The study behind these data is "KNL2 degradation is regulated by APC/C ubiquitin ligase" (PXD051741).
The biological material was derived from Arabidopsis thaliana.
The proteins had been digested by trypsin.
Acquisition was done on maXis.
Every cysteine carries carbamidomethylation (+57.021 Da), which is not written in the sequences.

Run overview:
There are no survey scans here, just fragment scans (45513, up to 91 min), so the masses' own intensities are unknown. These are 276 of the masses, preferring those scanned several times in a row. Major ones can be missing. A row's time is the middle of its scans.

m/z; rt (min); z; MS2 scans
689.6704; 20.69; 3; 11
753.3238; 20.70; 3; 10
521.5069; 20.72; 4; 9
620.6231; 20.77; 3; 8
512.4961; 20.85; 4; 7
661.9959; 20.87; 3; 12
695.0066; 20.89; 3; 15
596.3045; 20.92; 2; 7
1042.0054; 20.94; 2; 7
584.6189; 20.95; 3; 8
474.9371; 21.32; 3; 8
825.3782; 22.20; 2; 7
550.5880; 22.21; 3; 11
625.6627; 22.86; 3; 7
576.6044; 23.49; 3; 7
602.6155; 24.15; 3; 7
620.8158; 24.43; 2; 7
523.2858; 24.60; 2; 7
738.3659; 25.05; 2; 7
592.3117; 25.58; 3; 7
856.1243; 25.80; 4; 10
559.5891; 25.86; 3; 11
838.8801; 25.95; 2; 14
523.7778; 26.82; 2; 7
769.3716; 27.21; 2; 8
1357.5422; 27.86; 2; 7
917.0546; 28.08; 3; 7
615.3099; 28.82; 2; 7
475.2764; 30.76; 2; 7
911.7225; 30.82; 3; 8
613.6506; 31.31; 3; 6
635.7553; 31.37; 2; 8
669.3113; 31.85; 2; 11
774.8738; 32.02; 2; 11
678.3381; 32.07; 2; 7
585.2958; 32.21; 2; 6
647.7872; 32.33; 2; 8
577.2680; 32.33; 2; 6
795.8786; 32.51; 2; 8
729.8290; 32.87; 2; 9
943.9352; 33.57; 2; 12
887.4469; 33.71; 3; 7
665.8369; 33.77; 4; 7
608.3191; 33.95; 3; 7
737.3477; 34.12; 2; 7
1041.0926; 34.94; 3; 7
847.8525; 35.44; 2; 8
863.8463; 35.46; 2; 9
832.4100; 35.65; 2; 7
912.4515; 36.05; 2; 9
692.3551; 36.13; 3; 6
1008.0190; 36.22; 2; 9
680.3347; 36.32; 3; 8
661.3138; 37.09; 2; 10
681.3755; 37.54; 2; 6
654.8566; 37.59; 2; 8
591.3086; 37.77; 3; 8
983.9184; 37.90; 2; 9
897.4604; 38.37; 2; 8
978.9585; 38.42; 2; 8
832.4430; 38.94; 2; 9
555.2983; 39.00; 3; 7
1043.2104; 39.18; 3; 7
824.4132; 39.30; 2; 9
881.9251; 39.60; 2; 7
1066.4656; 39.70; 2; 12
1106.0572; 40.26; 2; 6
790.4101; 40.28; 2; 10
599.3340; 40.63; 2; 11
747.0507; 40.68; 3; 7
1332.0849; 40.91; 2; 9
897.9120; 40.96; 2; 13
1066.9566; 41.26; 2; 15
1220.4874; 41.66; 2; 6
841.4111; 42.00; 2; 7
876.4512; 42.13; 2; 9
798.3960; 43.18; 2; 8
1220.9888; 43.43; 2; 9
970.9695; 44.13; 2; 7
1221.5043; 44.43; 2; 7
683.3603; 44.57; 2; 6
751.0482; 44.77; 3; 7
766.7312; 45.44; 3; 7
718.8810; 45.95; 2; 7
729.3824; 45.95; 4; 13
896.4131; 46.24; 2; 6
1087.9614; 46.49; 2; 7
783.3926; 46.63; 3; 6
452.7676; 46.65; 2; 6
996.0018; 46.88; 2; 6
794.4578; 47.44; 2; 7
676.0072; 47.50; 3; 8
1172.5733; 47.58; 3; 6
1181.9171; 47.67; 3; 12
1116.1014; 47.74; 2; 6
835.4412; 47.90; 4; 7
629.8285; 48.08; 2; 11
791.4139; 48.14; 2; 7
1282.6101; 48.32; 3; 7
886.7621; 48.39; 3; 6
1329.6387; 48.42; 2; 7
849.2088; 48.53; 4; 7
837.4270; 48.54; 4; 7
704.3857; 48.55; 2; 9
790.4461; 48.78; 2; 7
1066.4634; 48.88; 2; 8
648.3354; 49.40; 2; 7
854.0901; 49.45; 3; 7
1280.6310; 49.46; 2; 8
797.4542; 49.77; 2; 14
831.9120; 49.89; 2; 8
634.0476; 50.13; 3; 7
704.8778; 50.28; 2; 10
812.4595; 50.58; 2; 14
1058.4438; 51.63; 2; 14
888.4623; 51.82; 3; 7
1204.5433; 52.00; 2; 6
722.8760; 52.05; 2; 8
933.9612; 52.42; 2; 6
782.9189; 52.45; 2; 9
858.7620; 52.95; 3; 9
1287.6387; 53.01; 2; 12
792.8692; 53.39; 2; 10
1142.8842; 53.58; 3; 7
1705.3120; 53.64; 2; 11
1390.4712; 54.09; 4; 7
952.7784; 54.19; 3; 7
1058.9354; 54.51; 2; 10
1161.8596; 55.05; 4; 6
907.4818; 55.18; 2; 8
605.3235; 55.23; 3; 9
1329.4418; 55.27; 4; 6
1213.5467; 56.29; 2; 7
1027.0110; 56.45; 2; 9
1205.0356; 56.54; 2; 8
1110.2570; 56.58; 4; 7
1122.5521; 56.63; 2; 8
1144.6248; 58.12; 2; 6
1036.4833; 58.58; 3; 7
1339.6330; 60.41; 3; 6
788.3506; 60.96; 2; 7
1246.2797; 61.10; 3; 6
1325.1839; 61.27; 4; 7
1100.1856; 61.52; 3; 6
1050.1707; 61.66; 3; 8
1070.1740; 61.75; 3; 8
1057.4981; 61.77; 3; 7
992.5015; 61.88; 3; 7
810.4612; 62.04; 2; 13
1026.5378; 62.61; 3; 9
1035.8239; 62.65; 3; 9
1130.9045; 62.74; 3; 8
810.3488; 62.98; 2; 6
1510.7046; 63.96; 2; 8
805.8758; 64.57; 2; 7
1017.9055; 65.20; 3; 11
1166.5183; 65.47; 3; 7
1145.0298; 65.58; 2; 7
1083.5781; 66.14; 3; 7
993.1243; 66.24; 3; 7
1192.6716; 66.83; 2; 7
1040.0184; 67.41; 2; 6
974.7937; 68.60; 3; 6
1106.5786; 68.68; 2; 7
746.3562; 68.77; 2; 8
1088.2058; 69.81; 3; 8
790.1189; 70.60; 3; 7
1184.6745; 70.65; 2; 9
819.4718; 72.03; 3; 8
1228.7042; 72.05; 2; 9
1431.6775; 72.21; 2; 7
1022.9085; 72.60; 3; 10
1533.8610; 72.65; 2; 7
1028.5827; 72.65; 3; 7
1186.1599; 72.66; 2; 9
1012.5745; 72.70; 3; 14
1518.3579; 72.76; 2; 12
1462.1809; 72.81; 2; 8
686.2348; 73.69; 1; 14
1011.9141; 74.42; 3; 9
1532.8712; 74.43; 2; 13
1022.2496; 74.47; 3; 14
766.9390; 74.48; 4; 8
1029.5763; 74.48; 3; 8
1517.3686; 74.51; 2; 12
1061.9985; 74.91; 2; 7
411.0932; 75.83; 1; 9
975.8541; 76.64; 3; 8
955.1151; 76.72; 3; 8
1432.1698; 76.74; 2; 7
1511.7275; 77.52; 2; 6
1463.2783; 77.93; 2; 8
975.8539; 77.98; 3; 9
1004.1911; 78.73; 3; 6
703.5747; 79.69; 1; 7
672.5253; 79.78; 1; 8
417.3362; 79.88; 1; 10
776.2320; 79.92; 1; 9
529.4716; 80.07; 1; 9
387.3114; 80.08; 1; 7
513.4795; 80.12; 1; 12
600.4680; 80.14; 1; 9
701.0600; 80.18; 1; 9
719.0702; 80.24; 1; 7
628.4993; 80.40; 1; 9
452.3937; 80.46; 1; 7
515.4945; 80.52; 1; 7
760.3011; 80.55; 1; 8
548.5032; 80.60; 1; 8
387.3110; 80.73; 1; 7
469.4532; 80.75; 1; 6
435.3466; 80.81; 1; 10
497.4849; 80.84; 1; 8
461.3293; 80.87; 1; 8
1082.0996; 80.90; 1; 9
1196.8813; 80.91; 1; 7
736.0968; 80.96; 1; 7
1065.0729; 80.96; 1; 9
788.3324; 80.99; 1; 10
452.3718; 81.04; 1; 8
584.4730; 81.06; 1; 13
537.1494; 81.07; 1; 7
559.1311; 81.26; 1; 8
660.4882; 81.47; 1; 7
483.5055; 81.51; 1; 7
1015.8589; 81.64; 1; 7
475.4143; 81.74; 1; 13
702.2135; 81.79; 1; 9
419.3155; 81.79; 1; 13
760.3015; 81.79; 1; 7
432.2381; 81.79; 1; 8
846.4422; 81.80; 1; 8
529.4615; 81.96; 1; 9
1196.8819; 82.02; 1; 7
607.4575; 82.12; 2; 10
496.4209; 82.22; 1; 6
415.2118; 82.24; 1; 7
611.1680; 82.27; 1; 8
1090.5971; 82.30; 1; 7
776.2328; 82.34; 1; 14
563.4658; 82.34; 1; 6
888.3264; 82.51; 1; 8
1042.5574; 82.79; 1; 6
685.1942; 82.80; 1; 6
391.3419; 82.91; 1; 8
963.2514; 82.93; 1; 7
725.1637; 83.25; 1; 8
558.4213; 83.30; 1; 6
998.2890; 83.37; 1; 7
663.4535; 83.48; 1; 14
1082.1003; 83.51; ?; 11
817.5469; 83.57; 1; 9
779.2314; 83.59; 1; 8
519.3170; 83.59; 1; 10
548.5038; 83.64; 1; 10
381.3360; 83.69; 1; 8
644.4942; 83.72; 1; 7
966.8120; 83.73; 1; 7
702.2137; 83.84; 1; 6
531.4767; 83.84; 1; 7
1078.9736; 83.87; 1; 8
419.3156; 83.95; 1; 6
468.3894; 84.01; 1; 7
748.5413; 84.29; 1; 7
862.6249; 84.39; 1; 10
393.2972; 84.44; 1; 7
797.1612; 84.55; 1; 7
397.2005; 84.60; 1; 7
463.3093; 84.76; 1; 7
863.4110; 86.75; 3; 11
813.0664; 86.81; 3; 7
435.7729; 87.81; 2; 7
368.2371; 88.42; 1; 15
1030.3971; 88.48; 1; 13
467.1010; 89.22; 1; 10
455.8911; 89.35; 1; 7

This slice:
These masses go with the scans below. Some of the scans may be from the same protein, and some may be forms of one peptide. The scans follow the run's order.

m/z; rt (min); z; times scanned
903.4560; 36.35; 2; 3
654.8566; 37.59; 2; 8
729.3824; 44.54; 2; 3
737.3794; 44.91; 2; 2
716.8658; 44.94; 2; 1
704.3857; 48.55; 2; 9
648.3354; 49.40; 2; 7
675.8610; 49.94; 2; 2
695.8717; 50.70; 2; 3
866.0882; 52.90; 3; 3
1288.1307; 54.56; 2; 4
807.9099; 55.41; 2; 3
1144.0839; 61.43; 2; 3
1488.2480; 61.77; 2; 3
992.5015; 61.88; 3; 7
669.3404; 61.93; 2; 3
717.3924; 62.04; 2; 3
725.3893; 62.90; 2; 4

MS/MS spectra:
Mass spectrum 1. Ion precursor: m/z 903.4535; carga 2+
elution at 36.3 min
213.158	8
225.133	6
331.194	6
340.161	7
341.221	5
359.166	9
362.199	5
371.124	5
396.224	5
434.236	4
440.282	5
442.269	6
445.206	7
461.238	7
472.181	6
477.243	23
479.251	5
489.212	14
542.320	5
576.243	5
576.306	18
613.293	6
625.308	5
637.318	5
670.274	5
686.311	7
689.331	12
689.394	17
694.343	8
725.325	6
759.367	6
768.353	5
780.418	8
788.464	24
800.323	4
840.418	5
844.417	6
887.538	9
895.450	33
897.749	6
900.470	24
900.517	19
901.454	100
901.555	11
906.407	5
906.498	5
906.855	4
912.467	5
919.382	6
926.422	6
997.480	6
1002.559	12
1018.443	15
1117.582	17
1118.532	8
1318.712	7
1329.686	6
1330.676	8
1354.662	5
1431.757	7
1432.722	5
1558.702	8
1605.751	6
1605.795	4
Peak assignments:
477.243 → y5
576.306 → y6 +V
689.394 → y7 +L
788.464 → y8 +V
887.538 → y9 +V
1002.559 → y10 +D
1117.582 → y11 +D
1431.757 → y14 +NSI
780.418 → y15(2+) +K
489.212 → b4
576.243 → b5 +S
689.331 → b6 +I
919.382 → b8 +DD
1018.443 → b9 +V
1329.686 → b12 +VLV
472.181 → b4-NH3
445.206 → DKNS internal
Candidate: MDKNSIDDVVLVGGSTR
Confidence: 0.99

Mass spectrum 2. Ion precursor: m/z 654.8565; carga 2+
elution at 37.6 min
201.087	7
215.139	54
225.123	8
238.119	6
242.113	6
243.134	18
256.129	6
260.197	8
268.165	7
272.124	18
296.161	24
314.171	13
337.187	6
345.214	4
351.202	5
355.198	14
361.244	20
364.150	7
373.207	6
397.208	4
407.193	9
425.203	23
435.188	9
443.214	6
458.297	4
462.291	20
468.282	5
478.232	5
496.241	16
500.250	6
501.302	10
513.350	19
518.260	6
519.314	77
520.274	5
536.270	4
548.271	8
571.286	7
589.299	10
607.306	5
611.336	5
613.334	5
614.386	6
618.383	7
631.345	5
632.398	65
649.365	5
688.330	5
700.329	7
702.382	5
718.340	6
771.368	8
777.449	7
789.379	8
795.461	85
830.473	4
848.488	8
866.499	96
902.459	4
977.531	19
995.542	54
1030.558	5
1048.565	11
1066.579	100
Peak assignments:
260.197 → y2 +IK
361.244 → y3 +T
462.291 → y4 +T
519.314 → y5 +G
632.398 → y6 +L
795.461 → y7 +Y
866.499 → y8 +A
995.542 → y9 +E
1066.579 → y10 +A
243.134 → b2 +EI
314.171 → b3 +A
443.214 → b4 +E
501.302 → y5-H2O
614.386 → y6-H2O
777.449 → y7-H2O
848.488 → y8-H2O
977.531 → y9-H2O
1048.565 → y10-H2O
225.123 → b2-H2O
296.161 → b3-H2O
425.203 → b4-H2O
496.241 → b5-H2O
215.139 → a2
201.087 → AE internal
272.124 → AEA internal
364.150 → EAY internal
373.207 → LGTT internal
435.188 → AEAY internal
Candidate: EIAEAYLGTTIK
Confidence: 0.99

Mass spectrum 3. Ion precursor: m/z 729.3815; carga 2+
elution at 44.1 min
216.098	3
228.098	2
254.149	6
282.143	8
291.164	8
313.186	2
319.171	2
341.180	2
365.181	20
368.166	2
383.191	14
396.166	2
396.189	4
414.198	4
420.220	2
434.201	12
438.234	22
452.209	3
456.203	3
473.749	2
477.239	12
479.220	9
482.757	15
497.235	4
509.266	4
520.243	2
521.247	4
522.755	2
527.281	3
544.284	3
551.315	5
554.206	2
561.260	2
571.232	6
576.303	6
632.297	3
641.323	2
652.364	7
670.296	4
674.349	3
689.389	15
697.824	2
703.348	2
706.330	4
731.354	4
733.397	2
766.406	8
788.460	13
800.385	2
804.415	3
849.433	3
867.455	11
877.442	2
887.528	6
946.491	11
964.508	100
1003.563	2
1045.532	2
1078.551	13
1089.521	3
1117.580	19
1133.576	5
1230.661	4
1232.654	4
Compared with scan 1, the neutral mass is about 348.14 Da lighter. Shared peaks include that scan's y5, y6, y7, y8, y9 and y11. Shifted by that mass: that scan's b5 to 228.098 (b2 here), b6 to 341.180 (b3 here), b8 to 571.232 (b5 here), b9 to 670.296 (b6 here).
Peak assignments:
420.220 → y4
477.239 → y5 +G
576.303 → y6 +V
689.389 → y7 +L
788.460 → y8 +V
887.528 → y9 +V
1117.580 → y11 +DD
1230.661 → y12 +I
228.098 → b2 +[+26.0157]-NS
341.180 → b3 +I
456.203 → b4 +D
571.232 → b5 +D
670.296 → b6 +V
554.206 → b5-NH3
964.508 → b9-NH3
1078.551 → b11-NH3
313.186 → a3
Candidate: [+26.0157]-NSIDDVVLVGGSTR
Confidence: 0.85
Competing matches: none of these 0.15

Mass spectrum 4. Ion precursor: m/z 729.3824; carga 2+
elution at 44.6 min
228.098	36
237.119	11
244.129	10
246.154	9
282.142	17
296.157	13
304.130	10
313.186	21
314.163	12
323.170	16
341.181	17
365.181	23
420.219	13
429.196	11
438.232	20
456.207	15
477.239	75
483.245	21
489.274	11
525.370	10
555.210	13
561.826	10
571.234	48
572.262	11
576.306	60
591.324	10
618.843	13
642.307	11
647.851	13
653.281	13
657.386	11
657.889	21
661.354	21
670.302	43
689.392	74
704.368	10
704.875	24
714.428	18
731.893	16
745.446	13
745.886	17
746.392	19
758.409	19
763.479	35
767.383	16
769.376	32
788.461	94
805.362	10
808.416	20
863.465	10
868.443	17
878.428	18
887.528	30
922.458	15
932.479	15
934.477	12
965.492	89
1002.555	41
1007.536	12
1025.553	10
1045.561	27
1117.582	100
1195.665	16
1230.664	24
Same precursor as scan 3. Recurring here: that scan's y4, y5, y6, y7, y8, y9, y11 and y12.
Peak assignments:
420.219 → y4
477.239 → y5 +G
576.306 → y6 +V
689.392 → y7 +L
788.461 → y8 +V
887.528 → y9 +V
1002.555 → y10 +D
1117.582 → y11 +D
1230.664 → y12 +I
228.098 → b2 +[+26.0157]-NS
341.181 → b3 +I
456.207 → b4 +D
571.234 → b5 +D
670.302 → b6 +V
769.376 → b7 +V
323.170 → b3-H2O
653.281 → b6-NH3
313.186 → a3
642.307 → a6
429.196 → DDVV internal
Candidate: [+26.0157]-NSIDDVVLVGGSTR
Confidence: 0.90

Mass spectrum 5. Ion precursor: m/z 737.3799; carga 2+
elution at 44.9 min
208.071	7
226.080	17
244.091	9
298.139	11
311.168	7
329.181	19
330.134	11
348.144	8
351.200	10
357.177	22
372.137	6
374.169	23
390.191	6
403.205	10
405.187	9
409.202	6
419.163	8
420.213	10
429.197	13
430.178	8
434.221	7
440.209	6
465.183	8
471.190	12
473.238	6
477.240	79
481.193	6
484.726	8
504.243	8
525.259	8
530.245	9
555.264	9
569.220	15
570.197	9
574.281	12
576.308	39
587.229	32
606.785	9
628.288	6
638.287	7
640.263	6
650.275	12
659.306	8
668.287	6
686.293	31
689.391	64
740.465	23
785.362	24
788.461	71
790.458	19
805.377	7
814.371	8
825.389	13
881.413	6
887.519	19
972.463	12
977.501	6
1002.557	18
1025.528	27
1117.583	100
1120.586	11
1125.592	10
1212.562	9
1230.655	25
Relative to scan 4, this peptide measures about 16.00 Da heavier. Shared peaks include scan 4's y5, y6, y7, y8, y9, y10, y11 and y12. Shifted by that mass: scan 4's b2 to 244.091, b3 to 357.177, b5 to 587.229, b6 to 686.293, b7 to 785.362.
Peak assignments:
420.213 → y4
477.240 → y5 +G
576.308 → y6 +V
689.391 → y7 +L
788.461 → y8 +V
887.519 → y9 +V
1002.557 → y10 +D
1117.583 → y11 +D
1230.655 → y12 +I
244.091 → b2 +[+42.0106]-NS
357.177 → b3 +I
587.229 → b5 +DD
686.293 → b6 +V
785.362 → b7 +V
226.080 → b2-H2O
569.220 → b5-H2O
570.197 → b5-NH3
668.287 → b6-H2O
881.413 → b8-NH3
329.181 → a3
429.197 → DDVV internal
Candidate: [+42.0106]-NSIDDVVLVGGSTR
Confidence: 0.75
Competing matches: none of these 0.25

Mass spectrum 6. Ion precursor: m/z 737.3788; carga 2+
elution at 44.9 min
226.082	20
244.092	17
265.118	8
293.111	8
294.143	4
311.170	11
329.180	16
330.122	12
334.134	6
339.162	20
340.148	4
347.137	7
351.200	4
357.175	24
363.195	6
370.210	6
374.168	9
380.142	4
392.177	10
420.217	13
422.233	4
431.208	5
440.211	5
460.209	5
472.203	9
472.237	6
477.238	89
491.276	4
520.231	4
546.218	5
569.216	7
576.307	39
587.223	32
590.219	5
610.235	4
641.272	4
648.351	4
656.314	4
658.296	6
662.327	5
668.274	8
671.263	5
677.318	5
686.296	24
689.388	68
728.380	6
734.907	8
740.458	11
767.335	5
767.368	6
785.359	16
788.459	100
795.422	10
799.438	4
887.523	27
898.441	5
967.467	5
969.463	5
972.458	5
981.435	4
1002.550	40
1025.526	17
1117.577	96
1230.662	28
Relative to scan 4, the neutral mass is about 15.99 Da heavier. Shared peaks include that scan's y5, y6, y7, y8, y9, y10, y11 and y12. Shifted by that mass: that scan's b2 to 244.092, b3 to 357.175, b4 to 472.203, b5 to 587.223, b6 to 686.296.
Peak assignments:
363.195 → y3 +STR
420.217 → y4 +G
477.238 → y5 +G
576.307 → y6 +V
689.388 → y7 +L
788.459 → y8 +V
887.523 → y9 +V
1002.550 → y10 +D
1117.577 → y11 +D
1230.662 → y12 +I
244.092 → b2 +[+42.0106]-NS
357.175 → b3 +I
472.203 → b4 +D
587.223 → b5 +D
686.296 → b6 +V
785.359 → b7 +V
898.441 → b8 +L
460.209 → y5-NH3
226.082 → b2-H2O
339.162 → b3-H2O
340.148 → b3-NH3
569.216 → b5-H2O
668.274 → b6-H2O
329.180 → a3
658.296 → a6
728.380 → prec-H2O(2+)
Candidate: [+42.0106]-NSIDDVVLVGGSTR
Confidence: 0.85
Competing matches: none of these 0.15

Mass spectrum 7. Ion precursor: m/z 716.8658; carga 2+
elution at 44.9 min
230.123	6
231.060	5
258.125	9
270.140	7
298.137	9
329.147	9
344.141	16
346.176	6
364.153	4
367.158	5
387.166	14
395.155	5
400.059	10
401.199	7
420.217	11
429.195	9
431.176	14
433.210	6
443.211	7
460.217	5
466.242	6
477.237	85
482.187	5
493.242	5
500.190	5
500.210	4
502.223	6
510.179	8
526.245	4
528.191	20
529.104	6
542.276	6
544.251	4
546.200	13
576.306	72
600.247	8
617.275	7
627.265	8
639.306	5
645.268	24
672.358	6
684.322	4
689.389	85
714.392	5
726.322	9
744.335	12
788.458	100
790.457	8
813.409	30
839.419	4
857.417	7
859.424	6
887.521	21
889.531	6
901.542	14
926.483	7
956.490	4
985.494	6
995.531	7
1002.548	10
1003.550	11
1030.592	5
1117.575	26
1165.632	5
Compared with scan 3, this peptide measures about 25.03 Da lighter. Recurring here: that scan's y4, y5, y6, y7, y8, y9 and y11. Moved by the same mass: scan 3's b4 to 431.176, b5 to 546.200, b6 to 645.268.
Peak assignments:
420.217 → y4
477.237 → y5 +G
576.306 → y6 +V
689.389 → y7 +L
788.458 → y8 +V
887.521 → y9 +V
1002.548 → y10 +D
1117.575 → y11 +D
431.176 → b4
546.200 → b5 +D
645.268 → b6 +V
744.335 → b7 +V
857.417 → b8 +L
956.490 → b9 +V
672.358 → y7-NH3
298.137 → b3-H2O
528.191 → b5-H2O
726.322 → b7-H2O
617.275 → a6
231.060 → DD internal
344.141 → IDD internal
429.195 → DDVV internal
443.211 → IDDV internal
1003.550 → y10 M+1
Candidate: N[+0.9840]SIDDVVLVGGSTR
Confidence: 0.99

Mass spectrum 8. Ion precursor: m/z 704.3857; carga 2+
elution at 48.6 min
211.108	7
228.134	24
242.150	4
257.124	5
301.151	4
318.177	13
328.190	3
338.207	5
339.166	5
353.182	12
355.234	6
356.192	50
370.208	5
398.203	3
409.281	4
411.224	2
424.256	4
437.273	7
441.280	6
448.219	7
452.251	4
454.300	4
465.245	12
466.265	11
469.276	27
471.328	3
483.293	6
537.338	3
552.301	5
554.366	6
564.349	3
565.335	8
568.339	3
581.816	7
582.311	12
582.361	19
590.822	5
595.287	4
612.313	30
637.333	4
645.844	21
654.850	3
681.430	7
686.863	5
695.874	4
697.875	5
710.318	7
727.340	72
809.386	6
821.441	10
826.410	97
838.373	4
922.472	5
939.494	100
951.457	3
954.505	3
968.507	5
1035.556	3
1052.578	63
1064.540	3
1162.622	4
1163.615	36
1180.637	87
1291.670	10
Peak assignments:
318.177 → y3 +NGK
465.245 → y4 +F
612.313 → y5 +F
727.340 → y6 +D
826.410 → y7 +V
939.494 → y8 +L
1052.578 → y9 +L
1180.637 → y10 +Q
590.822 → y10(2+)
654.850 → y11(2+) +Q
228.134 → b2 +VQ
356.192 → b3 +Q
469.276 → b4 +L
582.361 → b5 +L
681.430 → b6 +V
301.151 → y3-NH3
448.219 → y4-NH3
595.287 → y5-NH3
710.318 → y6-NH3
809.386 → y7-NH3
922.472 → y8-NH3
1035.556 → y9-NH3
1162.622 → y10-H2O
1163.615 → y10-NH3
581.816 → y10-H2O(2+)
582.311 → y10-NH3(2+)
1291.670 → y11-NH3
645.844 → y11-H2O(2+)
211.108 → b2-NH3
339.166 → b3-NH3
452.251 → b4-NH3
564.349 → b5-H2O
565.335 → b5-NH3
441.280 → a4
554.366 → a5
695.874 → prec-NH3(2+)
242.150 → QL internal
257.124 → QQ internal
355.234 → QLL internal
370.208 → QQL internal
454.300 → QLLV internal
483.293 → QQLL internal
Candidate: VQQLLVDFFNGK
Confidence: 0.99

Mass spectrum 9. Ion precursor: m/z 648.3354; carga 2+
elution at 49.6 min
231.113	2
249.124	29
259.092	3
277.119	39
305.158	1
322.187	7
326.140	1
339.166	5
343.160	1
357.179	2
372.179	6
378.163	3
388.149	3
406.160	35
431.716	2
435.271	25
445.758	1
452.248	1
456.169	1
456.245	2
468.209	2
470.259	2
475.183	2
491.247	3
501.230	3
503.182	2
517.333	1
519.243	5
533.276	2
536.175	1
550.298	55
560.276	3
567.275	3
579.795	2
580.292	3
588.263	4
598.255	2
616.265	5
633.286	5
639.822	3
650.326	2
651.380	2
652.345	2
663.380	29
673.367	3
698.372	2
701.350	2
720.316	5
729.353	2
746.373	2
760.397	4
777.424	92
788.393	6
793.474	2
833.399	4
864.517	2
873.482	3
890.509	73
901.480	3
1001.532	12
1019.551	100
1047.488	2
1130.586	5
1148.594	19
Peak assignments:
322.187 → y2 +FR
435.271 → y3 +L
550.298 → y4 +D
663.380 → y5 +I
777.424 → y6 +N
890.509 → y7 +L
445.758 → y7(2+)
1019.551 → y8 +E
1148.594 → y9 +E
277.119 → b2 +FE
406.160 → b3 +E
519.243 → b4 +L
633.286 → b5 +N
746.373 → b6 +I
305.158 → y2-NH3
533.276 → y4-NH3
760.397 → y6-NH3
873.482 → y7-NH3
1001.532 → y8-H2O
1130.586 → y9-H2O
388.149 → b3-H2O
501.230 → b4-H2O
616.265 → b5-NH3
249.124 → a2
378.163 → a3
491.247 → a4
639.822 → prec-NH3(2+)
259.092 → EE internal
339.166 → ELN-H2O internal
343.160 → NID internal
357.179 → ELN internal
372.179 → EEL internal
456.245 → LNID internal
470.259 → ELNI internal
Candidate: FEELNIDLFR
Confidence: 0.99

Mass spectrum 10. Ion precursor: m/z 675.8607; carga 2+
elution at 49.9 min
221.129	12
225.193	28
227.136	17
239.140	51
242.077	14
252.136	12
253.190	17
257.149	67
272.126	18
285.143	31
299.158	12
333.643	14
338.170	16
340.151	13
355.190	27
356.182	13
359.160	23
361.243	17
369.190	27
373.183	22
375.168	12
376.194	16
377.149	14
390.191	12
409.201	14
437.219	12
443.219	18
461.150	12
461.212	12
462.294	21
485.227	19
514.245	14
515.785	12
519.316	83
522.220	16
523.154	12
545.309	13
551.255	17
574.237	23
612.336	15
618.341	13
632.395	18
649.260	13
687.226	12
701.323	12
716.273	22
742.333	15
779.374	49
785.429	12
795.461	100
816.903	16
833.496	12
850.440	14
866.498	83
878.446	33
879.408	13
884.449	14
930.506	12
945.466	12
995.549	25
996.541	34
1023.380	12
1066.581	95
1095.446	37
Relative to scan 2, the neutral mass is about 42.01 Da heavier. Recurring here: scan 2's y3, y4, y5, y6, y7, y8, y9 and y10. Moved by the same mass: that scan's b2 to 285.143, b3 to 356.182, b4 to 485.227.
Peak assignments:
361.243 → y3 +TIK
462.294 → y4 +T
519.316 → y5 +G
632.395 → y6 +L
795.461 → y7 +Y
866.498 → y8 +A
995.549 → y9 +E
1066.581 → y10 +A
285.143 → b2 +[+42.0106]-EI
356.182 → b3 +A
485.227 → b4 +E
338.170 → b3-H2O
701.323 → b6-H2O
257.149 → a2
272.126 → AEA internal
Candidate: [+42.0106]-EIAEAYLGTTIK
Confidence: 0.85
Competing matches: none of these 0.15

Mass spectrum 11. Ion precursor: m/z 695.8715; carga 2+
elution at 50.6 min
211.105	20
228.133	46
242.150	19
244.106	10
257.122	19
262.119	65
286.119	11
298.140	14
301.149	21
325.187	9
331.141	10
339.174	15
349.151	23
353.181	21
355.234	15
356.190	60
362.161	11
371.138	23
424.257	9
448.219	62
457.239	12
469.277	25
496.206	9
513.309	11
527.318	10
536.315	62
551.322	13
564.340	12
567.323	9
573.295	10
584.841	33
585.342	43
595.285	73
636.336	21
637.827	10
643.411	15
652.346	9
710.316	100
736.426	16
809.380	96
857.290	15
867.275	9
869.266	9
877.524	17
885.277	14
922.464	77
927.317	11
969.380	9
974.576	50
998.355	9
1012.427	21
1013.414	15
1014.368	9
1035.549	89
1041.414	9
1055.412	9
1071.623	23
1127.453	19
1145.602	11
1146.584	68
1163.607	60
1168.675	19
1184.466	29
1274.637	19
Relative to scan 8, the neutral mass is about 17.03 Da lighter. Recurring here: scan 8's b2, b3 and b4. Shifted by that mass: that scan's y3 to 301.149, y4 to 448.219, y5 to 595.285, y6 to 710.316, y7 to 809.380.
Peak assignments:
301.149 → y3 +N[-17.0265]GK
448.219 → y4 +F
595.285 → y5 +F
710.316 → y6 +D
809.380 → y7 +V
922.464 → y8 +L
1035.549 → y9 +L
1163.607 → y10 +Q
228.133 → b2 +VQ
356.190 → b3 +Q
469.277 → b4 +L
1145.602 → y10-H2O
1146.584 → y10-NH3
573.295 → y10-H2O(2+)
1274.637 → y11-NH3
637.827 → y11-NH3(2+)
211.105 → b2-NH3
564.340 → b5-H2O
242.150 → QL internal
257.122 → QQ internal
355.234 → QLL internal
Candidate: VQQLLVDFFN[-17.0265]GK
Confidence: 0.70
Competing matches: none of these 0.30

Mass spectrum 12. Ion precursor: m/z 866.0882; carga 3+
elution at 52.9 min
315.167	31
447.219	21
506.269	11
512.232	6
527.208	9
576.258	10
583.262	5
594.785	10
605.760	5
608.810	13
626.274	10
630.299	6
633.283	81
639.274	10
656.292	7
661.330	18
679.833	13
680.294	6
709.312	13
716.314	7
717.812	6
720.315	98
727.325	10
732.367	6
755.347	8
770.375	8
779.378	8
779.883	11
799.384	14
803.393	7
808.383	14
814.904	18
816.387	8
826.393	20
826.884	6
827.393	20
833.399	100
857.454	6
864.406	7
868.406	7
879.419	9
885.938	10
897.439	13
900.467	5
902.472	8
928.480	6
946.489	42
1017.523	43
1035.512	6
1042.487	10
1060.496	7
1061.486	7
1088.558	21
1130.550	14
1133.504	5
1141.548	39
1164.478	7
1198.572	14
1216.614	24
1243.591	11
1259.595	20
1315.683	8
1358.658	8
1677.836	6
Peak assignments: no ion series assigned
Candidate: not identified

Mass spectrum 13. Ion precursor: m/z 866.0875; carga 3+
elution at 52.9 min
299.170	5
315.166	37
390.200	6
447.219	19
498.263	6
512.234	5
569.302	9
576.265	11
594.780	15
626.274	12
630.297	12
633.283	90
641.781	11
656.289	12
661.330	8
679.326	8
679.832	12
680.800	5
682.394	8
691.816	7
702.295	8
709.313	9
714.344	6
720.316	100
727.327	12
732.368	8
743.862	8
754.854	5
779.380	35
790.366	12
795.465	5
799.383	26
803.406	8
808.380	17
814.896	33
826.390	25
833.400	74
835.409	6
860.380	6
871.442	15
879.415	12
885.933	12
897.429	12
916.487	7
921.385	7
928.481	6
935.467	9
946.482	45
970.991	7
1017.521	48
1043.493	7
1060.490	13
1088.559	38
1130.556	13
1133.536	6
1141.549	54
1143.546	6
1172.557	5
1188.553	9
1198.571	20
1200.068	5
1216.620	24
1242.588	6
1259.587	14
Peak assignments: no ion series assigned
Candidate: unknown

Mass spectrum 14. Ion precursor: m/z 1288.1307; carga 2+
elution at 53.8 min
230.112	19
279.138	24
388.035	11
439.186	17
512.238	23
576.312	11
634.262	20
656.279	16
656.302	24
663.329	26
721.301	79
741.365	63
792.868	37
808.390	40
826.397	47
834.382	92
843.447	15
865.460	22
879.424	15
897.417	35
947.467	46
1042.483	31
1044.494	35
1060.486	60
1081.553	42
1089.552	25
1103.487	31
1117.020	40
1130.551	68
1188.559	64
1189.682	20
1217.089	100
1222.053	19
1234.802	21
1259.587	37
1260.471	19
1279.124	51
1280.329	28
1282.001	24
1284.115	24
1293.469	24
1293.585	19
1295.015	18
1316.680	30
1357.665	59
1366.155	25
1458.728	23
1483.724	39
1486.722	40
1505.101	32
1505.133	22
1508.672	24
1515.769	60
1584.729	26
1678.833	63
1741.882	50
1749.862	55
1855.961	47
Peak assignments:
634.262 → y6
721.301 → y7 +S
834.382 → y8 +L
947.467 → y9 +I
1089.552 → y11 +AA
1316.680 → y13 +VQ
1458.728 → y15 +AA
1515.769 → y16 +G
1678.833 → y17 +Y
1749.862 → y18 +A
656.279 → b6
826.397 → b8 +AV
897.417 → b9 +A
1060.486 → b10 +Y
1188.559 → b12 +GA
1259.587 → b13 +A
1486.722 → b15 +VQ
1741.882 → b18 +AAI
808.390 → b8-H2O
879.424 → b9-H2O
1042.483 → b10-H2O
1279.124 → prec-H2O(2+)
512.238 → PDEAV internal
Candidate: SINPDEAVAYGAAVQAAILSGEGN[+0.9840]EK
Confidence: 0.75
Competing matches: none of these 0.25

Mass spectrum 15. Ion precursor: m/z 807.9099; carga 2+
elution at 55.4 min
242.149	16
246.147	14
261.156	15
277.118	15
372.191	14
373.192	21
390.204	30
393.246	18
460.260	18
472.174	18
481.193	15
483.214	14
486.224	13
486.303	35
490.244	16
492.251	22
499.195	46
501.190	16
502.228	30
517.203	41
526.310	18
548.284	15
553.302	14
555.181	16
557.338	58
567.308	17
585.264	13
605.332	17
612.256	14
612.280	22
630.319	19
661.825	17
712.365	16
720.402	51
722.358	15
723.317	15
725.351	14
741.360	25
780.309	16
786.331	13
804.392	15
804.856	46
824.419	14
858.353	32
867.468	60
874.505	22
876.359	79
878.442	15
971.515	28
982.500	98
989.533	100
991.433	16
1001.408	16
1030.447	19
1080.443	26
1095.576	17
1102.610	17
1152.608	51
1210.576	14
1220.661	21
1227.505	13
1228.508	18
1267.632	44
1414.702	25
Peak assignments:
486.303 → y4
557.338 → y5 +A
720.402 → y6 +Y
867.468 → y7 +F
982.500 → y8 +D
1095.576 → y9 +I
1152.608 → y10 +G
1267.632 → y11 +D
1414.702 → y12 +F
502.228 → b5-H2O
Candidate: SLFDGIDFYAPITR
Confidence: 0.99

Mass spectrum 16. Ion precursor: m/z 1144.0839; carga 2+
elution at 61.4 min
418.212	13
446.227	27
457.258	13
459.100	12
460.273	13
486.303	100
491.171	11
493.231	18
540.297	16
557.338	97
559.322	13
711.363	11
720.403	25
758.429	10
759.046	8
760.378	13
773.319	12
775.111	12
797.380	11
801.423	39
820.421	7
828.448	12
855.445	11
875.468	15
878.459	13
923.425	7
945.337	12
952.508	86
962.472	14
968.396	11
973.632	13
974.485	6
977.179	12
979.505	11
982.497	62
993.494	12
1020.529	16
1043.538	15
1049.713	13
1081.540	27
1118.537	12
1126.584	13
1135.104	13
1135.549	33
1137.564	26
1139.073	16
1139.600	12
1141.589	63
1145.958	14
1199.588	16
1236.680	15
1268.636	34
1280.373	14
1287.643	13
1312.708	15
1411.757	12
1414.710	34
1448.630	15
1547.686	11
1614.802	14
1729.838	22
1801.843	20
Compared with scan 15, this peptide measures about 672.35 Da heavier. Shared peaks include that scan's y4, y5, y6, y8 and y12.
Peak assignments:
486.303 → y4
557.338 → y5 +A
720.403 → y6 +Y
982.497 → y8 +DF
1414.710 → y12
1614.802 → y14 +SL
1729.838 → y15 +D
760.378 → b7
1020.529 → b9 +LF
1135.549 → b10 +D
1801.843 → b16
540.297 → b5-H2O
855.445 → b8-H2O
1287.643 → b12-H2O
Candidate: TTIEIDSLFDGIDFYAPITR
Confidence: 0.90

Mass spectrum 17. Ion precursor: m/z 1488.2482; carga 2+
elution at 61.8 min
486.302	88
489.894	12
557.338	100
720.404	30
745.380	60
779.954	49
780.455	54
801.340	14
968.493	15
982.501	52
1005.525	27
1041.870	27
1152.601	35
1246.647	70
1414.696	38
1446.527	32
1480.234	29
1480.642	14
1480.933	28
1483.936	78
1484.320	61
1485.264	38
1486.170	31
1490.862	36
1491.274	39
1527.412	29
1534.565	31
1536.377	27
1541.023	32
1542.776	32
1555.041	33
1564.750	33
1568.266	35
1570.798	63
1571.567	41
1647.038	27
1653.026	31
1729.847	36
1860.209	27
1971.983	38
Against scan 16, the neutral mass is about 688.33 Da heavier. Shared peaks include scan 16's y4, y5, y6, y8, y12 and y15.
Peak assignments:
486.302 → y4
557.338 → y5 +A
720.404 → y6 +Y
982.501 → y8 +DF
1152.601 → y10 +GI
1414.696 → y12 +FD
1729.847 → y15 +DSL
1971.983 → y17 +EI
1246.647 → b12
Candidate: TLSSTAQTTIEIDSLFDGIDFYAPITR
Confidence: 0.90

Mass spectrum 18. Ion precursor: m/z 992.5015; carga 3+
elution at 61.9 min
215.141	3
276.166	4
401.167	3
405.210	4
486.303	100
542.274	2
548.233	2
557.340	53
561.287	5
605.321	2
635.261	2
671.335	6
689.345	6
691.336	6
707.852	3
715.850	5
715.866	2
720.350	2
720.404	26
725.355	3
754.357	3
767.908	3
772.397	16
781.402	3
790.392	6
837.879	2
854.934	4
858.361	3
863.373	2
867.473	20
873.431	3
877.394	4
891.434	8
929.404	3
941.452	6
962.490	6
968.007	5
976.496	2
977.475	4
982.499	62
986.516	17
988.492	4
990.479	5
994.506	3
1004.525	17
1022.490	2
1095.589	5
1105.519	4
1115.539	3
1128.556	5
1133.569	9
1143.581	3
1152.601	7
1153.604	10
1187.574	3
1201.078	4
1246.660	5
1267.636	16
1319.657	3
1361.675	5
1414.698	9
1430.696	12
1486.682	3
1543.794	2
Same neutral mass as scan 17, at another charge and at about the same time. The peaks in common include scan 17's b12, y4, y5, y6, y8, y10 and y12.
Peak assignments:
276.166 → y2 +TR
486.303 → y4 +PI
557.340 → y5 +A
720.404 → y6 +Y
867.473 → y7 +F
982.499 → y8 +D
1095.589 → y9 +I
1152.601 → y10 +G
1267.636 → y11 +D
1414.698 → y12 +F
707.852 → y12(2+)
215.141 → b2 +TL
561.287 → b6
689.345 → b7 +Q
790.392 → b8 +T
891.434 → b9 +T
1004.525 → b10 +I
1133.569 → b11 +E
1246.660 → b12 +I
1361.675 → b13 +D
977.475 → y17-H2O(2+)
671.335 → b7-H2O
873.431 → b9-H2O
1430.696 → b14-H2O
1543.794 → b15-H2O
401.167 → DGID internal
Candidate: TLSSTAQTTIEIDSLFDGIDFYAPITR
Confidence: 0.99

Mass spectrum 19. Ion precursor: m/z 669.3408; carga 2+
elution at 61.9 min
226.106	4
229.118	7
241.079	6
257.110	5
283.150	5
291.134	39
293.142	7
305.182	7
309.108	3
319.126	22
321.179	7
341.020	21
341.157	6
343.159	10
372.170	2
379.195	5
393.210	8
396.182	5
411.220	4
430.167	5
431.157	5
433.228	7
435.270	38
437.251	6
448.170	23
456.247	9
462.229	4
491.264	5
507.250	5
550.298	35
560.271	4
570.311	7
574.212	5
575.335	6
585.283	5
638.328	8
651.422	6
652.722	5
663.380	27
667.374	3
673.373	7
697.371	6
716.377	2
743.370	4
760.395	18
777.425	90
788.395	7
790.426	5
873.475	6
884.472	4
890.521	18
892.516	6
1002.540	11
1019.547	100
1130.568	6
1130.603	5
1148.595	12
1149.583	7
Compared with scan 9, this peptide measures about 42.01 Da heavier. The peaks in common include that scan's y3, y4, y5, y6, y7, y8 and y9. Moved by the same mass: that scan's b2 to 319.126, b3 to 448.170.
Peak assignments:
435.270 → y3 +LFR
550.298 → y4 +D
663.380 → y5 +I
777.425 → y6 +N
890.521 → y7 +L
1019.547 → y8 +E
1148.595 → y9 +E
319.126 → b2 +[+42.0106]-FE
448.170 → b3 +E
760.395 → y6-NH3
873.475 → y7-NH3
437.251 → y7-NH3(2+)
1002.540 → y8-NH3
1130.568 → y9-H2O
430.167 → b3-H2O
291.134 → a2
229.118 → ID internal
343.159 → NID internal
456.247 → LNID internal
Candidate: [+42.0106]-FEELNIDLFR
Confidence: 0.85
Competing matches: none of these 0.15

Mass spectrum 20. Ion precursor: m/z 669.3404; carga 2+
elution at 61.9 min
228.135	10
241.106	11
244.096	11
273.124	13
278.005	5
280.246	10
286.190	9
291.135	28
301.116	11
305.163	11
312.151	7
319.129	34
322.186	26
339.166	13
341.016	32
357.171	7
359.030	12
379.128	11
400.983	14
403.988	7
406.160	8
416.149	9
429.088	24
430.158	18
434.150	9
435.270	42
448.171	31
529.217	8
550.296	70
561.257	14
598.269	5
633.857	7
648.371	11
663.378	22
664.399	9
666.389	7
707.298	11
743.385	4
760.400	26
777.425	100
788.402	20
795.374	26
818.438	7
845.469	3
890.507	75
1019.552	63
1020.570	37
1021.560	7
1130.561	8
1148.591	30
Same precursor as scan 19 and at about the same time. Recurring here: scan 19's b3, y3, y4, y5, y6, y7, y8 and y9.
Peak assignments:
322.186 → y2 +FR
435.270 → y3 +L
550.296 → y4 +D
663.378 → y5 +I
777.425 → y6 +N
890.507 → y7 +L
1019.552 → y8 +E
1148.591 → y9 +E
319.129 → b2 +[+42.0106]-FE
448.171 → b3 +E
561.257 → b4 +L
305.163 → y2-NH3
760.400 → y6-NH3
301.116 → b2-H2O
430.158 → b3-H2O
291.135 → a2
228.135 → LN internal
Candidate: [+42.0106]-FEELNIDLFR
Confidence: 0.85
Competing matches: none of these 0.15

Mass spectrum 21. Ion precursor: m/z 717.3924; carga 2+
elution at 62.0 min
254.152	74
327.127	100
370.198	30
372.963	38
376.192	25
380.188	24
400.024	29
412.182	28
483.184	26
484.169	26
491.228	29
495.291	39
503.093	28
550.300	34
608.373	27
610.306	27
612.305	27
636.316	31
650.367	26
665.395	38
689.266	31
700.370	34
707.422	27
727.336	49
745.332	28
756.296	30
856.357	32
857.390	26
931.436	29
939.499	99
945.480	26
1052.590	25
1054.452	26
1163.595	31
Compared with scan 8, this peptide measures about 26.01 Da heavier. Recurring here: scan 8's y5, y6, y8 and y9. Moved by the same mass: scan 8's b2 to 254.152, b4 to 495.291, b5 to 608.373.
Peak assignments:
612.305 → y5
727.336 → y6 +D
939.499 → y8 +LV
1052.590 → y9 +L
254.152 → b2 +[+26.0157]-VQ
495.291 → b4 +QL
608.373 → b5 +L
1163.595 → y10-NH3
Candidate: [+26.0157]-VQQLLVDFFNGK
Confidence: 0.85
Competing matches: none of these 0.15

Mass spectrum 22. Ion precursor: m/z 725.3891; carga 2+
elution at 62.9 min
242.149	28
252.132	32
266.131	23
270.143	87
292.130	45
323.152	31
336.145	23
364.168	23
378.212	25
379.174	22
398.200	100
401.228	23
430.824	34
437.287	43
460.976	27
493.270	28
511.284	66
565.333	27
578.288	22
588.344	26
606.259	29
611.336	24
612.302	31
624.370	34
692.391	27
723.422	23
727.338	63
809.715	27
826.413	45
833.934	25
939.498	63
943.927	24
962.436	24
Peak assignments:
612.302 → y5
727.338 → y6 +D
364.168 → y6(2+)
826.413 → y7 +V
939.498 → y8 +L
270.143 → b2 +[+42.0106]-VQ
398.200 → b3 +Q
511.284 → b4 +L
624.370 → b5 +L
252.132 → b2-H2O
493.270 → b4-H2O
242.149 → a2
Candidate: [+42.0106]-VQQLLVDFFNGK
Confidence: 0.40
Competing matches: none of these 0.60

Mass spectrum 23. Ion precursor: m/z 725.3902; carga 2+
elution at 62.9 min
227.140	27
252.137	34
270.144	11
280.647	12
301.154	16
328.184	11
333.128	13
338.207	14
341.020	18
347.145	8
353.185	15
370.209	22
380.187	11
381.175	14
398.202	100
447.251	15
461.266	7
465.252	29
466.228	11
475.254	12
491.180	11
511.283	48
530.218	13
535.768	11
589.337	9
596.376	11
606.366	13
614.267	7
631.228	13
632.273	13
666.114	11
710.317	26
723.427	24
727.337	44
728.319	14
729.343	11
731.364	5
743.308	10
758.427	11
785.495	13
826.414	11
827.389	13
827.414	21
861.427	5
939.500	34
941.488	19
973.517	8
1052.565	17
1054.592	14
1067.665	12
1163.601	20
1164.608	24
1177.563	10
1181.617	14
Compared with scan 8, the neutral mass is about 42.01 Da heavier. Recurring here: that scan's y4, y6, y7, y8 and y9. Moved by the same mass: that scan's b2 to 270.144, b3 to 398.202, b4 to 511.283, b6 to 723.427.
Peak assignments:
465.252 → y4
727.337 → y6 +DF
826.414 → y7 +V
939.500 → y8 +L
1052.565 → y9 +L
270.144 → b2 +[+42.0106]-VQ
398.202 → b3 +Q
511.283 → b4 +L
723.427 → b6 +LV
301.154 → y3-NH3
710.317 → y6-NH3
1163.601 → y10-NH3
252.137 → b2-H2O
380.187 → b3-H2O
381.175 → b3-NH3
606.366 → b5-H2O
370.209 → a3
328.184 → LVD internal
475.254 → LVDF internal
1164.608 → y10-NH3 M+1
Candidate: [+42.0106]-VQQLLVDFFNGK
Confidence: 0.90

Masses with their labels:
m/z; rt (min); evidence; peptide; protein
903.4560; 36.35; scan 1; MDKNSIDDVVLVGGSTR; HSP70-3
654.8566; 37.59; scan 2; EIAEAYLGTTIK; HSP70-3
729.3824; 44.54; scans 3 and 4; [+26.0157]-NSIDDVVLVGGSTR; HSP70-3
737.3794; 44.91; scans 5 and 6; [+42.0106]-NSIDDVVLVGGSTR; HSP70-3
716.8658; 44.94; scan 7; N[+0.9840]SIDDVVLVGGSTR; HSP70-3
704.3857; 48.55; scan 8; VQQLLVDFFNGK; HSP70-3
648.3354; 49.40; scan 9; FEELNIDLFR; HSP70-3
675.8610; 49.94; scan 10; [+42.0106]-EIAEAYLGTTIK; HSP70-3
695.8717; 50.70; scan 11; VQQLLVDFFN[-17.0265]GK (uncertain); HSP70-3, if the peptide is right
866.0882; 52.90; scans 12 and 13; unknown; -
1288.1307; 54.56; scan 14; SINPDEAVAYGAAVQAAILSGEGN[+0.9840]EK (uncertain); HSP70-3 (or a close relative), if the peptide is right
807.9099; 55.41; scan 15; SLFDGIDFYAPITR; HSP70-3
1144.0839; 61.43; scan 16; TTIEIDSLFDGIDFYAPITR; HSP70-3
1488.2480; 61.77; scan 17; TLSSTAQTTIEIDSLFDGIDFYAPITR; HSP70-3
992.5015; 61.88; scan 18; TLSSTAQTTIEIDSLFDGIDFYAPITR; HSP70-3
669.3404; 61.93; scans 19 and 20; [+42.0106]-FEELNIDLFR; HSP70-3
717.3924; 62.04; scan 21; [+26.0157]-VQQLLVDFFNGK; HSP70-3
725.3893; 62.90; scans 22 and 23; [+42.0106]-VQQLLVDFFNGK; HSP70-3

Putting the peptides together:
- Scans 1, 2, 3, 4, 6, 7, 8, 9, 10, 15, 16, 17, 18, 19, 20, 21 and 23: 8 peptides of Heat shock 70 kDa protein 3 (HSP70-3, O65719). These scans cover residues 133-144, 279-305, 308-317, 332-348 and 352-363 of its 649 residues. Scans 5, 11, 14 and 22 may belong here too.